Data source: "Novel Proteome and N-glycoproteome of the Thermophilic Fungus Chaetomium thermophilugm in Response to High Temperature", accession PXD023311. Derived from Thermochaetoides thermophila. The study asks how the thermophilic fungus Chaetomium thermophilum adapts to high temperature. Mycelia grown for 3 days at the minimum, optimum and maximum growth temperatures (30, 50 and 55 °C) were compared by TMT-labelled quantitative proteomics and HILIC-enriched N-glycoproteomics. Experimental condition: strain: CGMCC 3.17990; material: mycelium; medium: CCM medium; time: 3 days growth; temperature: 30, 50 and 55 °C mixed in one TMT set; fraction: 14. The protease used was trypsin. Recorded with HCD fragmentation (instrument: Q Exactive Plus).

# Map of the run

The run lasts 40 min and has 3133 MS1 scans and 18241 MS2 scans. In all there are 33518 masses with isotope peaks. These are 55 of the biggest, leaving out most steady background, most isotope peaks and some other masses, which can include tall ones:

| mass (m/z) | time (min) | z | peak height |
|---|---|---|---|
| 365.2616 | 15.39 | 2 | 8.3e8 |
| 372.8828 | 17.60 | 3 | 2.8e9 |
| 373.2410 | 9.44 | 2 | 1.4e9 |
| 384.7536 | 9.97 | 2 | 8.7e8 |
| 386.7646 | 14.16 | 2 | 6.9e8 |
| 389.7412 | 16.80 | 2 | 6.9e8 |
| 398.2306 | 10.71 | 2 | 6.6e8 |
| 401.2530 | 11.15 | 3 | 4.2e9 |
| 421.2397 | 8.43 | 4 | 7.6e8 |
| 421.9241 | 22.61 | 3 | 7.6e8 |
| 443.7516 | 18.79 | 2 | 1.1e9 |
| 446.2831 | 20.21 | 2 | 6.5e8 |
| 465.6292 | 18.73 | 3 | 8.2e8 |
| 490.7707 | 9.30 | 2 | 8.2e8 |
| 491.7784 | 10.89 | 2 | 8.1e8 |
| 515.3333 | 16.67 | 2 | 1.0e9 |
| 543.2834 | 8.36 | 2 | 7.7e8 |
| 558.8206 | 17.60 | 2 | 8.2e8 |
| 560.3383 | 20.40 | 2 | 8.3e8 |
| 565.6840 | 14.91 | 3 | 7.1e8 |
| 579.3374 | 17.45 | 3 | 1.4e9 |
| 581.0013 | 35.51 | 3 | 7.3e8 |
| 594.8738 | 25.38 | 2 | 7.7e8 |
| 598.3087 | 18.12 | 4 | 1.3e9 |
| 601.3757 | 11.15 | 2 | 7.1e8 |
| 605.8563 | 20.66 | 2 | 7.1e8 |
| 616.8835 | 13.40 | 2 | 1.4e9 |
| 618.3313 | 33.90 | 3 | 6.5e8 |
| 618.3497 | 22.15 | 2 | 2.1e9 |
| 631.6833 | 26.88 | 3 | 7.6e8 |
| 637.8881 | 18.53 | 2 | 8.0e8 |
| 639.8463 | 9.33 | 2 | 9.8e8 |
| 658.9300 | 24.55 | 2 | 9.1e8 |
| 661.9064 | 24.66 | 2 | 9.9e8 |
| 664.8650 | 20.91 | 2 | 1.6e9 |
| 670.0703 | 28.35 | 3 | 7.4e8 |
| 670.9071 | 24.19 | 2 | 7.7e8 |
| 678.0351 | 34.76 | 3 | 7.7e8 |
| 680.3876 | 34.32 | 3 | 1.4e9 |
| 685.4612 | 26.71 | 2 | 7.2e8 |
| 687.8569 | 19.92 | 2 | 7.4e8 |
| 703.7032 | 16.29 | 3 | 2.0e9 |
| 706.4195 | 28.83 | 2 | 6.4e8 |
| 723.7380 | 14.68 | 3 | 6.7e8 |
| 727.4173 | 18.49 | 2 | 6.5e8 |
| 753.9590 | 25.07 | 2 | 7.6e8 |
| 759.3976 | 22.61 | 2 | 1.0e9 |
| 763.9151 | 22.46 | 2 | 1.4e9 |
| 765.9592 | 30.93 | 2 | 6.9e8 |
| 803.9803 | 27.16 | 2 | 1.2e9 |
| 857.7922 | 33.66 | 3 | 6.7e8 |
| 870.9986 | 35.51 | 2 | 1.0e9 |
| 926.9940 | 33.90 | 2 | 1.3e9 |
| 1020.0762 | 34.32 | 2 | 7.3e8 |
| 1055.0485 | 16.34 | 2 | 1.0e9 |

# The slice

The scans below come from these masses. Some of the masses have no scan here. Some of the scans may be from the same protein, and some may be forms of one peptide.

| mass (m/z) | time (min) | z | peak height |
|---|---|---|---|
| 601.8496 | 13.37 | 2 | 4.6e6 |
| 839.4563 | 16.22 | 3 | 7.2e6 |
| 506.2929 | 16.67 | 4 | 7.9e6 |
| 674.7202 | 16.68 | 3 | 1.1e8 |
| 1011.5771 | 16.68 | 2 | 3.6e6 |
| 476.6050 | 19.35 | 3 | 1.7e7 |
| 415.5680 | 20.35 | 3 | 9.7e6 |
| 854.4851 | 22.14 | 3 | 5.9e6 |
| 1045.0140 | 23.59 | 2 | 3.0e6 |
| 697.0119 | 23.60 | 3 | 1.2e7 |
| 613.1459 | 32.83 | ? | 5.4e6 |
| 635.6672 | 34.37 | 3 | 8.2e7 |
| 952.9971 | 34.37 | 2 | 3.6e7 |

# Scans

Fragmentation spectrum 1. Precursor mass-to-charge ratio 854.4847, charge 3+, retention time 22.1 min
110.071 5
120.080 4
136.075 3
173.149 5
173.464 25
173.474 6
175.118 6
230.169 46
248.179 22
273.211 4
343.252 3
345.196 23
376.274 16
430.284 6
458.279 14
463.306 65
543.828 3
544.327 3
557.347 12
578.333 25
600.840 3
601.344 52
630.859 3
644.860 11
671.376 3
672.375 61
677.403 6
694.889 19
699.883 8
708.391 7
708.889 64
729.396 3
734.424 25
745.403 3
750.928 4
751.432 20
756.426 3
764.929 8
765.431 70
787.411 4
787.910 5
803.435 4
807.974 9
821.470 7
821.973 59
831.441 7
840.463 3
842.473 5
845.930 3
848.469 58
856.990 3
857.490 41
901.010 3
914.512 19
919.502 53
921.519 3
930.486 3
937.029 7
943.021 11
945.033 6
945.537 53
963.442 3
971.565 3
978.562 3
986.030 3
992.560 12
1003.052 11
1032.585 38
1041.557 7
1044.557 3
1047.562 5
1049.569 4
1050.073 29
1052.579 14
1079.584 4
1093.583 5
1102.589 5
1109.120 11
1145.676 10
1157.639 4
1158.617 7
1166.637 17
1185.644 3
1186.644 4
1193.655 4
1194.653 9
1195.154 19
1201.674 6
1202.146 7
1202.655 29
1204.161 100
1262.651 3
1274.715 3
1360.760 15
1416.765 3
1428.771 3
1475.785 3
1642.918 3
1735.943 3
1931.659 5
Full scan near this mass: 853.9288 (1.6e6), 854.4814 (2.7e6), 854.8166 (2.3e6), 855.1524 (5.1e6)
Leading candidate: [TMT6plex]-DIVDGK[TMT6plex]DSQILANGVDSK[TMT6plex]
Confidence: 99%
Source protein: Putative ribosomal protein (CTHT_0026460, G0S6J7, Chaetomium thermophilum)
Peak labels: 230.169 [intact tag], 345.196 [b1], 376.274 [y1], 430.284 [a2], 458.279 [b2], 463.306 [y2], 543.828 [b6++], 544.327 [b6++ isotope], 557.347 [b3], 578.333 [y3], 601.344 [b7++], 644.860 [b8++], 672.375 [b4], 677.403 [y4], 699.883 [b9-H2O++], 708.889 [b9++], 729.396 [b5], 734.424 [y5], 756.426 [b10-H2O++], 765.431 [b10++], 821.973 [b11++], 831.441 [y6-NH3], 848.469 [y6], 857.490 [b12++], 914.512 [b13++], 919.502 [y7], 937.029 [y14-NH3++], 943.021 [b14++], 945.537 [y14++], 992.560 [b15++], 1003.052 [y15++], 1032.585 [y8], 1041.557 [b16-NH3++], 1050.073 [b16++], 1052.579 [y16++], 1093.583 [b17++], 1109.120 [y17++], 1145.676 [y9], 1201.674 [b7], 1360.760 [y11], 1416.765 [b9], 1475.785 [y12]

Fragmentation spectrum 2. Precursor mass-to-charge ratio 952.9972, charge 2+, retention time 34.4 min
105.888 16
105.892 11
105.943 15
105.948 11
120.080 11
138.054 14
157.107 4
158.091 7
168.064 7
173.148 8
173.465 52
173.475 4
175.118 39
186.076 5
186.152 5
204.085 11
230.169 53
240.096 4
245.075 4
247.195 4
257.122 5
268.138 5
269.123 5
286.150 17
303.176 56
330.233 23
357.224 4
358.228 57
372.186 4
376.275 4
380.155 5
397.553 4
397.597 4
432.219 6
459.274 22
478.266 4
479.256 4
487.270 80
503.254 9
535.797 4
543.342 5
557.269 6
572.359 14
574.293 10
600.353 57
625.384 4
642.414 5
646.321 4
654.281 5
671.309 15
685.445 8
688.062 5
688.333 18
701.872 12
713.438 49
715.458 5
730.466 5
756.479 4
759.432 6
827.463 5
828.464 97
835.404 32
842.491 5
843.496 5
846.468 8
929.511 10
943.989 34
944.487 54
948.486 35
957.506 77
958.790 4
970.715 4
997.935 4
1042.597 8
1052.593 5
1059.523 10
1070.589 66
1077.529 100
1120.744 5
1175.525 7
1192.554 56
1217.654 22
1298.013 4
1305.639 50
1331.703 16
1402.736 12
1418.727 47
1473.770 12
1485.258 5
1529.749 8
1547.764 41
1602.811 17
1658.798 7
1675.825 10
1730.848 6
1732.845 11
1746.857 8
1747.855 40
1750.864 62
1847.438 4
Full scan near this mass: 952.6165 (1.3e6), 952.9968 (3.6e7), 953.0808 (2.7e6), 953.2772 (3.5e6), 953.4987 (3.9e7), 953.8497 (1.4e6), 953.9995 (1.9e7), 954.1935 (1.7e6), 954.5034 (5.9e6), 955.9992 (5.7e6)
Leading candidate: [TMT6plex]-QELLDEIFNAAEQR
Confidence: 99%
Source protein: Vacuolar ATP synthase subunit e-like protein (CTHT_0012830, G0S198, Chaetomium thermophilum)
Peak labels: 120.080 [immonium F], 157.107 [y1-H2O], 158.091 [y1-NH3], 175.118 [y1], 230.169 [intact tag], 245.075 [internal DE], 257.122 [internal NAA], 286.150 [y2-NH3], 303.176 [y2], 330.233 [a1], 358.228 [b1], 432.219 [y3], 459.274 [a2], 487.270 [b2], 503.254 [y4], 557.269 [y5-NH3], 572.359 [a3], 574.293 [y5], 600.353 [b3], 671.309 [y6-NH3], 685.445 [a4], 688.333 [y6], 713.438 [b4], 828.464 [b5], 835.404 [y7], 929.511 [a6], 943.989 [prec-H2O++], 944.487 [prec-NH3++], 948.486 [y8], 957.506 [b6], 1042.597 [a7], 1059.523 [y9-H2O], 1070.589 [b7], 1077.529 [y9], 1175.525 [y10-NH3], 1192.554 [y10], 1217.654 [b8], 1305.639 [y11], 1331.703 [b9], 1402.736 [b10], 1418.727 [y12], 1473.770 [b11], 1529.749 [y13-H2O], 1547.764 [y13], 1602.811 [b12]

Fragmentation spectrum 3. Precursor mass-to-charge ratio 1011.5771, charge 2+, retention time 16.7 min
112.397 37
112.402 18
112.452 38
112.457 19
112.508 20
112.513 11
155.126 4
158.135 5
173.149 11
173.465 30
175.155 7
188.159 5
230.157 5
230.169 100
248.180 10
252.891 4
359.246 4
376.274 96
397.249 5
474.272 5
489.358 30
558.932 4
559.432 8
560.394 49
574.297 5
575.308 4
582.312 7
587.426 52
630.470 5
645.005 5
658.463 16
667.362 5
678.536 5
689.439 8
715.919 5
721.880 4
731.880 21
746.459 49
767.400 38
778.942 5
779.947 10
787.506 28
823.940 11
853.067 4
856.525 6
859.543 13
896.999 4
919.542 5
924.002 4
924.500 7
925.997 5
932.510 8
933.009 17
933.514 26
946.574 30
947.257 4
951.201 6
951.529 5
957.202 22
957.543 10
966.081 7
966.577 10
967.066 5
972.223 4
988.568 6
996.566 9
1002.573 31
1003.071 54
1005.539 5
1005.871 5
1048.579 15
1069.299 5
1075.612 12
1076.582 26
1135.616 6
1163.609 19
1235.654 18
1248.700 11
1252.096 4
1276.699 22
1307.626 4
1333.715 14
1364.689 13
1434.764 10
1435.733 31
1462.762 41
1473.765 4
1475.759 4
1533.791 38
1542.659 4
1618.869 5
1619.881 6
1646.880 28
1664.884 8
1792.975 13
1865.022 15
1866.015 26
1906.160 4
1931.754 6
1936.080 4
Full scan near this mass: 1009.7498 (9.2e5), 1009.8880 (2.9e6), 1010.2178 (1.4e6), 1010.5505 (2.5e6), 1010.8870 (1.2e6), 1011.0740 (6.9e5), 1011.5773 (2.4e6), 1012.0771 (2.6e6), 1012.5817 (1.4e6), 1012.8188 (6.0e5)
Leading candidate: [TMT6plex]-K[TMT6plex]AEC[Carbamidomethyl]ESIGEAIK[TMT6plex]
Confidence: 99%
Source protein: dihydroxy-acid dehydratase (CTHT_0068400, G0SH22, Chaetomium thermophilum)
Peak labels: 230.169 [intact tag], 359.246 [y1-NH3], 376.274 [y1], 489.358 [y2], 559.432 [a1], 560.394 [y3], 582.312 [b6++], 587.426 [b1], 630.470 [a2], 658.463 [b2], 667.362 [b8++], 689.439 [y4], 731.880 [b9++], 746.459 [y5], 767.400 [b10++], 787.506 [b3], 823.940 [b11++], 859.543 [y6], 946.574 [y7], 1002.573 [prec-H2O++], 1003.071 [prec-NH3++], 1048.579 [a5], 1075.612 [y8], 1076.582 [b5], 1135.616 [a6], 1163.609 [b6], 1235.654 [y9], 1248.700 [a7], 1276.699 [b7], 1333.715 [b8], 1364.689 [y10], 1434.764 [a9], 1435.733 [y11], 1462.762 [b9], 1533.791 [b10], 1646.880 [b11]

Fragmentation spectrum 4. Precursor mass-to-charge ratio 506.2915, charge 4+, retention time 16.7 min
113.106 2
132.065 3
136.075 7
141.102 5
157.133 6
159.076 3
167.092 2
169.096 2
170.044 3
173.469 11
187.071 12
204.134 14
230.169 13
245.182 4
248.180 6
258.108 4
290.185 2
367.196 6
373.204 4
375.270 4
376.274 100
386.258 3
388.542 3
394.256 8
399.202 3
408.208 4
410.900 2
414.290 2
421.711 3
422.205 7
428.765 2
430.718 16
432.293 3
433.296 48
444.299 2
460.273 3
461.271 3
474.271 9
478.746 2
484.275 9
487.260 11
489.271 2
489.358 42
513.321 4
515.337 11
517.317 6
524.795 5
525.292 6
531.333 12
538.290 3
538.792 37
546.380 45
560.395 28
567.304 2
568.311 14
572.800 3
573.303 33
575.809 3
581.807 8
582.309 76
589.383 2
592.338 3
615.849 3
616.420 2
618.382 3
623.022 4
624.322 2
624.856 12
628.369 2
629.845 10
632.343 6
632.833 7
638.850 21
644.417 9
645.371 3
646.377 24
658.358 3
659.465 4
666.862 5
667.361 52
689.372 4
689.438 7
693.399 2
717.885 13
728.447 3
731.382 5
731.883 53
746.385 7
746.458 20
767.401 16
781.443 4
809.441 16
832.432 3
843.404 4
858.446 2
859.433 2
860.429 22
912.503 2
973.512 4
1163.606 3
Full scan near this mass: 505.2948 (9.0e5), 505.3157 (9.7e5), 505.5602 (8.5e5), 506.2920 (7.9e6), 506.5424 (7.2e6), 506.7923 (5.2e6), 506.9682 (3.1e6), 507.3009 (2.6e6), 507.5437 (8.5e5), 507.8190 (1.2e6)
The same neutral mass as scan 3, at another charge and at about the same time. The peaks in common include scan 3's b8++, b9++, b10++, y1, y2, y3, y4 and y5.
Leading candidate: [TMT6plex]-K[TMT6plex]AEC[Carbamidomethyl]ESIGEAIK[TMT6plex]
Confidence: 99%
Source protein: dihydroxy-acid dehydratase (CTHT_0068400, G0SH22, Chaetomium thermophilum)
Peak labels: 159.076 [internal GE-CO], 187.071 [internal GE], 230.169 [intact tag], 245.182 [y2++], 258.108 [internal GEA], 376.274 [y1], 394.256 [b3++], 474.271 [b4++], 489.358 [y2], 538.792 [b5++], 560.395 [y3], 573.303 [b6-H2O++], 582.309 [b6++], 629.845 [b7-H2O++], 638.850 [b7++], 658.358 [b8-H2O++], 667.361 [b8++], 689.438 [y4], 728.447 [y5-H2O], 731.883 [b9++], 746.458 [y5], 767.401 [b10++], 1163.606 [b6]

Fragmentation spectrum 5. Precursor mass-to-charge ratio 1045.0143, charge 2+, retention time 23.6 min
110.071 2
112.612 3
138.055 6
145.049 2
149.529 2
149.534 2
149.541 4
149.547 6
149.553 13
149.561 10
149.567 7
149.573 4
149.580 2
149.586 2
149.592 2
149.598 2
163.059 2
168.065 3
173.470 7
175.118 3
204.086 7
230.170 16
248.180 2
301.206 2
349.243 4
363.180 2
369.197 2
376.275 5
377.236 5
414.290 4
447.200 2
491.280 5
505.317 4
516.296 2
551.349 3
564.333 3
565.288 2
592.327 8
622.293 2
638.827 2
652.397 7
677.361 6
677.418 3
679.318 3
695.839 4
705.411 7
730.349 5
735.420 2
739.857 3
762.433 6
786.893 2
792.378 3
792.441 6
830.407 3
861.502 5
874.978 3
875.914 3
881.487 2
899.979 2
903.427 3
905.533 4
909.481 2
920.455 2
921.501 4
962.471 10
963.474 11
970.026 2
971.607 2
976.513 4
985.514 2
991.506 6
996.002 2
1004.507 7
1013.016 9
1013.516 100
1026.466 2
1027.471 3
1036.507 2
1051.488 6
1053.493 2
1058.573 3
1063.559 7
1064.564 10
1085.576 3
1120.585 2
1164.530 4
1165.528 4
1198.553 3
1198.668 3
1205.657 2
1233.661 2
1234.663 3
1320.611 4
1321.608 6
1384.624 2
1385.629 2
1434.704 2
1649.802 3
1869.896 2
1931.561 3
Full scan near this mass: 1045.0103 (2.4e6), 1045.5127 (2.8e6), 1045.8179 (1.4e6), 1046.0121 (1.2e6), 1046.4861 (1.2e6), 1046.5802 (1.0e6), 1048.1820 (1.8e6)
Leading candidate: [TMT6plex]-FNTIGVSDGISM[Oxidation]GTTGMR
Confidence: 90%
Source protein: dihydroxy-acid dehydratase (CTHT_0068400, G0SH22, Chaetomium thermophilum)
Peak labels: 175.118 [y1], 230.170 [intact tag], 349.243 [a1], 363.180 [y3], 377.236 [b1], 447.200 [y4-NH3], 491.280 [b2], 564.333 [a3], 592.327 [b3], 622.293 [y6], 677.418 [a4], 705.411 [b4], 762.433 [b5], 861.502 [b6], 962.471 [y10-CH4SO], 963.474 [y10-CH4SO isotope], 1013.016 [prec-CH4SO++], 1026.466 [y10], 1027.471 [y10 isotope], 1036.507 [prec-NH3++], 1063.559 [b8], 1120.585 [b9], 1164.530 [y12-CH4SO], 1165.528 [y12-CH4SO isotope], 1233.661 [b10], 1320.611 [y14-CH4SO], 1321.608 [y14-CH4SO isotope], 1384.624 [y14], 1385.629 [y14 isotope]

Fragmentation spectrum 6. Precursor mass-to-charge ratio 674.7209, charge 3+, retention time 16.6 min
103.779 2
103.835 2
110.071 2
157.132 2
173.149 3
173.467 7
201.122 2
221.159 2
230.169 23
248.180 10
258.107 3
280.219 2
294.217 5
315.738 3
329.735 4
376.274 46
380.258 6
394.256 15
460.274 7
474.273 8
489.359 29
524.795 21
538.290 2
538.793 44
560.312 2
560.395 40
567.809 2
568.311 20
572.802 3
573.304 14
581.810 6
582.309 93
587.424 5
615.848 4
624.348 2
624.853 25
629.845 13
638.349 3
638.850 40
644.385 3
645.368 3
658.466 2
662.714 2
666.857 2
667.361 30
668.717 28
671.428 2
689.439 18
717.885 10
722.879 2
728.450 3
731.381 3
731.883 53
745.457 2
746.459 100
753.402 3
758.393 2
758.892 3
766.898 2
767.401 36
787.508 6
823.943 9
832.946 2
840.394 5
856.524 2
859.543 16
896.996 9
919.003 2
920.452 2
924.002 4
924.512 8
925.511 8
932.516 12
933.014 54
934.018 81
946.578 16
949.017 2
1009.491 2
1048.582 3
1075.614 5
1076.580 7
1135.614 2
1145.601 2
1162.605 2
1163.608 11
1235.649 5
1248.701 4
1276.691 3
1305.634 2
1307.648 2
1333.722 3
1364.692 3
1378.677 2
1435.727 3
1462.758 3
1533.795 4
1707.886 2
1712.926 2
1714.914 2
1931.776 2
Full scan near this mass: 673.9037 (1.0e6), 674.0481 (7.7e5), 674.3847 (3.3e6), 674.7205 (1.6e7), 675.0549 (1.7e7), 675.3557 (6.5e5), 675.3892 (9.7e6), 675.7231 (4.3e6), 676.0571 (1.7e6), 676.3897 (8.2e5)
The same neutral mass as scan 3, in a different charge state and at about the same time. Recurring here: that scan's y4, y5, y6, y7, y8, y9, y10 and y11.
Leading candidate: [TMT6plex]-K[TMT6plex]AEC[Carbamidomethyl]ESIGEAIK[TMT6plex]
Confidence: 99%
Source protein: dihydroxy-acid dehydratase (CTHT_0068400, G0SH22, Chaetomium thermophilum)
Peak labels: 201.122 [internal SI], 230.169 [intact tag], 258.107 [internal GEA], 294.217 [b1++], 329.735 [b2++], 376.274 [y1], 394.256 [b3++], 474.273 [b4++], 489.359 [y2], 538.793 [b5++], 560.395 [y3], 573.304 [b6-H2O++], 582.309 [b6++], 587.424 [b1], 629.845 [b7-H2O++], 638.850 [b7++], 658.466 [b2], 667.361 [b8++], 668.717 [prec-H2O+++], 671.428 [y4-H2O], 689.439 [y4], 722.879 [b9-H2O++], 728.450 [y5-H2O], 731.883 [b9++], 746.459 [y5], 758.393 [b10-H2O++], 758.892 [b10-NH3++], 767.401 [b10++], 787.508 [b3], 823.943 [b11++], 859.543 [y6], 946.578 [y7], 1048.582 [a5], 1075.614 [y8], 1076.580 [b5], 1135.614 [a6], 1145.601 [b6-H2O], 1163.608 [b6], 1235.649 [y9], 1248.701 [a7], 1276.691 [b7], 1333.722 [b8], 1364.692 [y10], 1435.727 [y11], 1462.758 [b9], 1533.795 [b10]

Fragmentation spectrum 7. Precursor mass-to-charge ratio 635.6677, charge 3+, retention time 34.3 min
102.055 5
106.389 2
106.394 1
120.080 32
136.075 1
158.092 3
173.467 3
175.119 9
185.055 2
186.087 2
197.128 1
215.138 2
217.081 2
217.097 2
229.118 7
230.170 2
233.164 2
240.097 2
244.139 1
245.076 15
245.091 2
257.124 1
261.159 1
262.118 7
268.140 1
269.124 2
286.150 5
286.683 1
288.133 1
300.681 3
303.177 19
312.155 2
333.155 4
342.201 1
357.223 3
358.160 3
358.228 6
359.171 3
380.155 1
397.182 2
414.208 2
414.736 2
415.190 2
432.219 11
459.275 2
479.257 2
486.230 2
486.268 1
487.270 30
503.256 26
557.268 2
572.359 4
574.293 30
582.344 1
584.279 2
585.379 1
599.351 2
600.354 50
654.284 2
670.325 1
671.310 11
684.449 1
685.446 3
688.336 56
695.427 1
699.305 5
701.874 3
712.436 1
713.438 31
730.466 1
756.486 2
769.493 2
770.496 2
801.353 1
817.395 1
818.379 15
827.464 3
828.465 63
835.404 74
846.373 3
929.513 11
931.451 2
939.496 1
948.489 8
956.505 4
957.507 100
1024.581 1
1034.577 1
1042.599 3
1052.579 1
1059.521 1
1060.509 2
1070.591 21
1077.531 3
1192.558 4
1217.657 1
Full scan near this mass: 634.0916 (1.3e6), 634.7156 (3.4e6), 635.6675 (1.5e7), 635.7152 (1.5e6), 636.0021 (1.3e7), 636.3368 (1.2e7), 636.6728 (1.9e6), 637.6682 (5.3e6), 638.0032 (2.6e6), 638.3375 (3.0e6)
Same neutral mass as scan 2, in a different charge state and at about the same time. Recurring here: scan 2's y3, y4, y5, y6, y7, y8, y9 and y10.
Leading candidate: [TMT6plex]-QELLDEIFNAAEQR
Confidence: 99%
Source protein: Vacuolar ATP synthase subunit e-like protein (CTHT_0012830, G0S198, Chaetomium thermophilum)
Peak labels: 102.055 [immonium E], 120.080 [immonium F], 158.092 [y1-NH3], 175.119 [y1], 186.087 [internal NA], 217.081 [internal DE-CO], 229.118 [internal LD], 230.170 [intact tag], 233.164 [internal IF-CO], 245.076 [internal DE], 257.124 [internal NAA], 261.159 [internal IF], 262.118 [internal FN], 286.150 [y2-NH3], 303.177 [y2], 333.155 [internal FNA], 342.201 [internal LLD], 358.160 [internal LDE], 358.228 [b1], 414.208 [y3-H2O], 415.190 [y3-NH3], 432.219 [y3], 459.275 [a2], 486.230 [y4-NH3], 487.270 [b2], 503.256 [y4], 557.268 [y5-NH3], 572.359 [a3], 574.293 [y5], 582.344 [b3-H2O], 600.354 [b3], 670.325 [y6-H2O], 671.310 [y6-NH3], 685.446 [a4], 688.336 [y6], 695.427 [b4-H2O], 713.438 [b4], 817.395 [y7-H2O], 818.379 [y7-NH3], 828.465 [b5], 835.404 [y7], 929.513 [a6], 939.496 [b6-H2O], 948.489 [y8], 957.507 [b6], 1042.599 [a7], 1052.579 [b7-H2O], 1059.521 [y9-H2O], 1060.509 [y9-NH3], 1070.591 [b7], 1077.531 [y9], 1192.558 [y10], 1217.657 [b8]

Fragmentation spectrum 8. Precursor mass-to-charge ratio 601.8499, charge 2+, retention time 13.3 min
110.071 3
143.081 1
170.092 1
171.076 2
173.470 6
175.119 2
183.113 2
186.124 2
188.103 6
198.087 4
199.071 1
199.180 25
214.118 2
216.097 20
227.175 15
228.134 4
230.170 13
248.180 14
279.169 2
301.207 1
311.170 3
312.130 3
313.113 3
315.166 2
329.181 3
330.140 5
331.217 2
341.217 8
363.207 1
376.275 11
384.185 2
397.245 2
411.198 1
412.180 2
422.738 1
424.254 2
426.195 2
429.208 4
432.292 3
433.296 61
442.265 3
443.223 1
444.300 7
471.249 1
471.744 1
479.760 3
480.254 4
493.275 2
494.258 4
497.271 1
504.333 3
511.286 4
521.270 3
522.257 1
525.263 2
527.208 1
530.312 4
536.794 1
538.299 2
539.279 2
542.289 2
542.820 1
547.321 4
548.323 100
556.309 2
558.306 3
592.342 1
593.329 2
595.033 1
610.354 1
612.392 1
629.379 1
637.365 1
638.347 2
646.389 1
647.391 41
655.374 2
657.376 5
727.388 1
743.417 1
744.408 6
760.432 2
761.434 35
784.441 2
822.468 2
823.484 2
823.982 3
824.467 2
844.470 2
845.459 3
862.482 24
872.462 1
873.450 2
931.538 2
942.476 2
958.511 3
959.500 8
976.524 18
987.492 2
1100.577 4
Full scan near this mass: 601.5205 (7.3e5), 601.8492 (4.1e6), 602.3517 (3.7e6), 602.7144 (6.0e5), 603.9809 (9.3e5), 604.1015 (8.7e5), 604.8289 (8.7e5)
Leading candidate: LLNTNVDGK[TMT6plex]
Confidence: 99%
Source protein: Putative ribosomal protein (CTHT_0026460, G0S6J7, Chaetomium thermophilum)
Peak labels: 186.124 [internal NV-CO], 188.103 [internal NT-CO], 198.087 [internal NT-H2O], 199.180 [a2], 214.118 [internal NV], 216.097 [internal NT], 227.175 [b2], 228.134 [internal LN], 230.170 [intact tag], 311.170 [internal LNT-H2O], 312.130 [internal NTN-H2O], 315.166 [internal TNV], 329.181 [internal LNT], 330.140 [internal NTN], 341.217 [b3], 376.275 [y1], 422.738 [y6-H2O++], 424.254 [b4-H2O], 429.208 [internal NTNV], 433.296 [y2], 442.265 [b4], 443.223 [internal LNTN], 479.760 [y7-H2O++], 480.254 [y7-NH3++], 530.312 [y3-H2O], 536.794 [y8-NH3++], 538.299 [b5-H2O], 539.279 [b5-NH3], 548.323 [y3], 556.309 [b5], 629.379 [y4-H2O], 637.365 [b6-H2O], 638.347 [b6-NH3], 647.391 [y4], 655.374 [b6], 743.417 [y5-H2O], 744.408 [y5-NH3], 761.434 [y5], 844.470 [y6-H2O], 845.459 [y6-NH3], 862.482 [y6], 958.511 [y7-H2O], 959.500 [y7-NH3], 976.524 [y7]

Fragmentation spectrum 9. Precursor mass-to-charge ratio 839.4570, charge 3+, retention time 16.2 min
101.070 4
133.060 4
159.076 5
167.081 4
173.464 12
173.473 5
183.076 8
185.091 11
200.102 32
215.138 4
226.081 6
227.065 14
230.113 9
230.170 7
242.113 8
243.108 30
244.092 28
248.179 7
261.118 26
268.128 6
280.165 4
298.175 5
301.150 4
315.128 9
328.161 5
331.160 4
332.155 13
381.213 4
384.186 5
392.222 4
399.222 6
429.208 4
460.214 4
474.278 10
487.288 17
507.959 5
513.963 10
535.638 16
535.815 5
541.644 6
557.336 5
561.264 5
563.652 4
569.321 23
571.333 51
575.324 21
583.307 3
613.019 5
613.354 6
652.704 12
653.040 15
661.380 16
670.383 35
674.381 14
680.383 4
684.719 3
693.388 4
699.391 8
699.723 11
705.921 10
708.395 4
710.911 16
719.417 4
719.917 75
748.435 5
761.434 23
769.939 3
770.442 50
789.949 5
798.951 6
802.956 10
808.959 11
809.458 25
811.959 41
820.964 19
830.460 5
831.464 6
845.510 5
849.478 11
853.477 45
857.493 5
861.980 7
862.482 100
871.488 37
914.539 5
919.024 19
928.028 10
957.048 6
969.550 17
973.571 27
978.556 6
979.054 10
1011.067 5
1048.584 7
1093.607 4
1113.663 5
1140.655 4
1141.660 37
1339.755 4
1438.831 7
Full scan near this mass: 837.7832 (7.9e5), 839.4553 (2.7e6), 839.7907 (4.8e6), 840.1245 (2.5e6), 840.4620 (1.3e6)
Leading candidate: [TMT6plex]-K[TMT6plex]EEQPAPTVTTTITTGAAQN
Confidence: 99%
Source protein: Uncharacterized protein (CTHT_0021640, G0S3L0, Chaetomium thermophilum)
Peak labels: 101.070 [immonium Q], 133.060 [y1], 159.076 [internal TG], 200.102 [internal AQ], 215.138 [internal TI], 230.113 [internal TGA], 230.170 [intact tag], 243.108 [y2-H2O], 244.092 [y2-NH3], 261.118 [y2], 280.165 [internal PTV-H2O], 298.175 [internal PTV], 301.150 [internal TGAA], 315.128 [y3-NH3], 328.161 [internal GAAQ], 331.160 [internal TTGA], 332.155 [y3], 399.222 [internal PTVT], 460.214 [y5], 487.288 [b4++], 535.815 [b5++], 561.264 [y6], 571.333 [b6++], 661.380 [b8-H2O++], 670.383 [b8++], 710.911 [b9-H2O++], 719.917 [b9++], 761.434 [b10-H2O++], 770.442 [b10++], 811.959 [b11-H2O++], 820.964 [b11++], 845.510 [b3], 862.482 [b12-H2O++], 871.488 [b12++], 919.024 [b13-H2O++], 928.028 [b13++], 969.550 [b14-H2O++], 973.571 [b4], 978.556 [b14++], 979.054 [b14++ isotope], 1048.584 [b16-H2O++], 1113.663 [a6], 1141.660 [b6], 1339.755 [b8], 1438.831 [b9]

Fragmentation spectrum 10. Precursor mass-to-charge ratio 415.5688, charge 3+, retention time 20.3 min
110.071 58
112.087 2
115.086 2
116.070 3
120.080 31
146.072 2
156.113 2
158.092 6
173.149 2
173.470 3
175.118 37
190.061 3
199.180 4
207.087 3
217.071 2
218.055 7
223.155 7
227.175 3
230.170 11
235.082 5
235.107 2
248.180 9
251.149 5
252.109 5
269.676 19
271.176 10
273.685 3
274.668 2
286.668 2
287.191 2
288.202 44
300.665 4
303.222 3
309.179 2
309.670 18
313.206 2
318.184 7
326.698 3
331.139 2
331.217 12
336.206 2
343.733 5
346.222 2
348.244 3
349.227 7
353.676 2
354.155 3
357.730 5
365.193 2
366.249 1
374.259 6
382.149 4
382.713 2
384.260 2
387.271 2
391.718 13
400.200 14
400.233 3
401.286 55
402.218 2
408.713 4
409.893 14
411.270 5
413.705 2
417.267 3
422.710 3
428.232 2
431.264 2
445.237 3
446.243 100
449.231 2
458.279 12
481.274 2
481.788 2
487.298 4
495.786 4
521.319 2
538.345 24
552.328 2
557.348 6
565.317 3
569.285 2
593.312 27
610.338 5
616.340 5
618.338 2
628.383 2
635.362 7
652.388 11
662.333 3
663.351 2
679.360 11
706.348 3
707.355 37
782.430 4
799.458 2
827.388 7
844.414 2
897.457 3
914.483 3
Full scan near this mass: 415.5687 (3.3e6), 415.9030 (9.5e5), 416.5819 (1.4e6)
Leading candidate: [TMT6plex]-TN[Deamidated]FNHILR
Confidence: 99%
Source protein: Putative ribosomal protein (CTHT_0026460, G0S6J7, Chaetomium thermophilum)
Peak labels: 110.071 [immonium H], 112.087 [immonium R-NH3], 120.080 [immonium F], 158.092 [y1-NH3], 175.118 [y1], 199.180 [internal IL-CO], 223.155 [internal HI-CO], 227.175 [internal IL], 230.170 [intact tag], 251.149 [internal HI], 252.109 [internal NH], 269.676 [y4++], 271.176 [y2-NH3], 288.202 [y2], 303.222 [a1], 318.184 [y5-NH3++], 326.698 [y5++], 331.217 [b1], 365.193 [internal NHI], 384.260 [y3-NH3], 391.718 [y6-NH3++], 400.233 [y6++], 401.286 [y3], 409.893 [prec-NH3+++], 413.705 [b5-H2O++], 422.710 [b5++], 428.232 [b2-H2O], 446.243 [b2], 449.231 [y7-NH3++], 521.319 [y4-NH3], 538.345 [y4], 565.317 [a3], 593.312 [b3], 635.362 [y5-NH3], 652.388 [y5], 679.360 [a4], 707.355 [b4], 782.430 [y6-NH3], 799.458 [y6], 827.388 [b5-NH3], 844.414 [b5], 897.457 [y7-NH3], 914.483 [y7]

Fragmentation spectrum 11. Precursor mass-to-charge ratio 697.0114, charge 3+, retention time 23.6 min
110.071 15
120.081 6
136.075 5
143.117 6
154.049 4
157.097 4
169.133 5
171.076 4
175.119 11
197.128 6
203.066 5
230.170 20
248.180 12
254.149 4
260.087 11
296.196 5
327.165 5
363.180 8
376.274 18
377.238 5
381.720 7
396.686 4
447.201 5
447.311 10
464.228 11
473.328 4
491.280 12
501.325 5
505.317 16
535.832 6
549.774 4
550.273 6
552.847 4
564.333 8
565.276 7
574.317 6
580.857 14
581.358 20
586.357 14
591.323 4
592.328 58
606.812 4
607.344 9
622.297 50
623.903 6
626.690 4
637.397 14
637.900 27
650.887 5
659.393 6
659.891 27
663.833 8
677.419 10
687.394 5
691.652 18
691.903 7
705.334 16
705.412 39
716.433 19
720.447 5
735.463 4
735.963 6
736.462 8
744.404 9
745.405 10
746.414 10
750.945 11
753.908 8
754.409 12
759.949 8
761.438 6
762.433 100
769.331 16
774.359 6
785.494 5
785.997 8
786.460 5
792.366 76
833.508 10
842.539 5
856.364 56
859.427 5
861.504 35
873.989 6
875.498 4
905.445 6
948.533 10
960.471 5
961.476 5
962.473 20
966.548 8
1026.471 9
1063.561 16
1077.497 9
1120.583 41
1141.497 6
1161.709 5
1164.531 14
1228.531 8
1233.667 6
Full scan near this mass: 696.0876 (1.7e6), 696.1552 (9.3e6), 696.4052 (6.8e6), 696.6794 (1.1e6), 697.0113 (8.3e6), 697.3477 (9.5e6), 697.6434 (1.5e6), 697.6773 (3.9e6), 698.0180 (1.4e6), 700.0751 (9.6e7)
The same neutral mass as scan 5, at another charge and at about the same time. Shared peaks include scan 5's b6, b8, b9, b10, y1, y3, y6 and y10.
Leading candidate: [TMT6plex]-FNTIGVSDGISM[Oxidation]GTTGMR
Confidence: 99%
Source protein: dihydroxy-acid dehydratase (CTHT_0068400, G0SH22, Chaetomium thermophilum)
Peak labels: 120.081 [immonium F], 157.097 [internal GV], 175.119 [y1], 203.066 [internal SD], 230.170 [intact tag], 260.087 [internal SDG], 363.180 [y3], 377.238 [b1], 447.201 [y4-NH3], 464.228 [y4], 491.280 [b2], 564.333 [a3], 565.276 [y5], 574.317 [b3-H2O], 592.328 [b3], 622.297 [y6], 677.419 [a4], 705.334 [y7-CH4SO], 705.412 [b4], 745.405 [b5-NH3], 762.433 [b5], 769.331 [y7], 792.366 [y8-CH4SO], 833.508 [a6], 856.364 [y8], 861.504 [b6], 905.445 [y9-CH4SO], 948.533 [b7], 962.473 [y10-CH4SO], 1026.471 [y10], 1063.561 [b8], 1077.497 [y11-CH4SO], 1120.583 [b9], 1141.497 [y11], 1164.531 [y12-CH4SO], 1228.531 [y12], 1233.667 [b10]

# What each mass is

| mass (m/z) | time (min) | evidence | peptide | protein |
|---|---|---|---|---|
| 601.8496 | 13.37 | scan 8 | LLNTNVDGK[TMT6plex] | Putative ribosomal protein (G0S6J7) |
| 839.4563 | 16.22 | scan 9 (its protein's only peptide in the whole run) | [TMT6plex]-K[TMT6plex]EEQPAPTVTTTITTGAAQN | Uncharacterized protein (G0S3L0) (rests on one peptide) |
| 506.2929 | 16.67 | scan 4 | [TMT6plex]-K[TMT6plex]AEC[Carbamidomethyl]ESIGEAIK[TMT6plex] | dihydroxy-acid dehydratase (G0SH22) |
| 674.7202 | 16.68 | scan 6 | [TMT6plex]-K[TMT6plex]AEC[Carbamidomethyl]ESIGEAIK[TMT6plex] | dihydroxy-acid dehydratase (G0SH22) |
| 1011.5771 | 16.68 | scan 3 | [TMT6plex]-K[TMT6plex]AEC[Carbamidomethyl]ESIGEAIK[TMT6plex] | dihydroxy-acid dehydratase (G0SH22) |
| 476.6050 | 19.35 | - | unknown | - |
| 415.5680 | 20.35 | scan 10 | [TMT6plex]-TN[Deamidated]FNHILR | Putative ribosomal protein (G0S6J7) |
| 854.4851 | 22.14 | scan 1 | [TMT6plex]-DIVDGK[TMT6plex]DSQILANGVDSK[TMT6plex] | Putative ribosomal protein (G0S6J7) |
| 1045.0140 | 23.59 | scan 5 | [TMT6plex]-FNTIGVSDGISM[Oxidation]GTTGMR | dihydroxy-acid dehydratase (G0SH22) |
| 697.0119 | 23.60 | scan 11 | [TMT6plex]-FNTIGVSDGISM[Oxidation]GTTGMR | dihydroxy-acid dehydratase (G0SH22) |
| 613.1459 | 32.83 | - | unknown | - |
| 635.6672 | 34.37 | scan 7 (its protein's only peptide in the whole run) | [TMT6plex]-QELLDEIFNAAEQR | Vacuolar ATP synthase subunit e-like protein (G0S198) (rests on one peptide) |
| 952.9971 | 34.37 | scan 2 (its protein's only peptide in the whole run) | [TMT6plex]-QELLDEIFNAAEQR | Vacuolar ATP synthase subunit e-like protein (G0S198) (rests on one peptide) |

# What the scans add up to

- Scans 1, 8 and 10: 3 peptides of Putative ribosomal protein (CTHT_0026460, G0S6J7, Chaetomium thermophilum). These scans cover residues 9-25 and 91-108 of its 156 residues.
- Scans 3, 4, 5, 6 and 11: 2 peptides of dihydroxy-acid dehydratase (CTHT_0068400, G0SH22, Chaetomium thermophilum). These scans cover residues 114-131 and 269-280 of its 605 residues.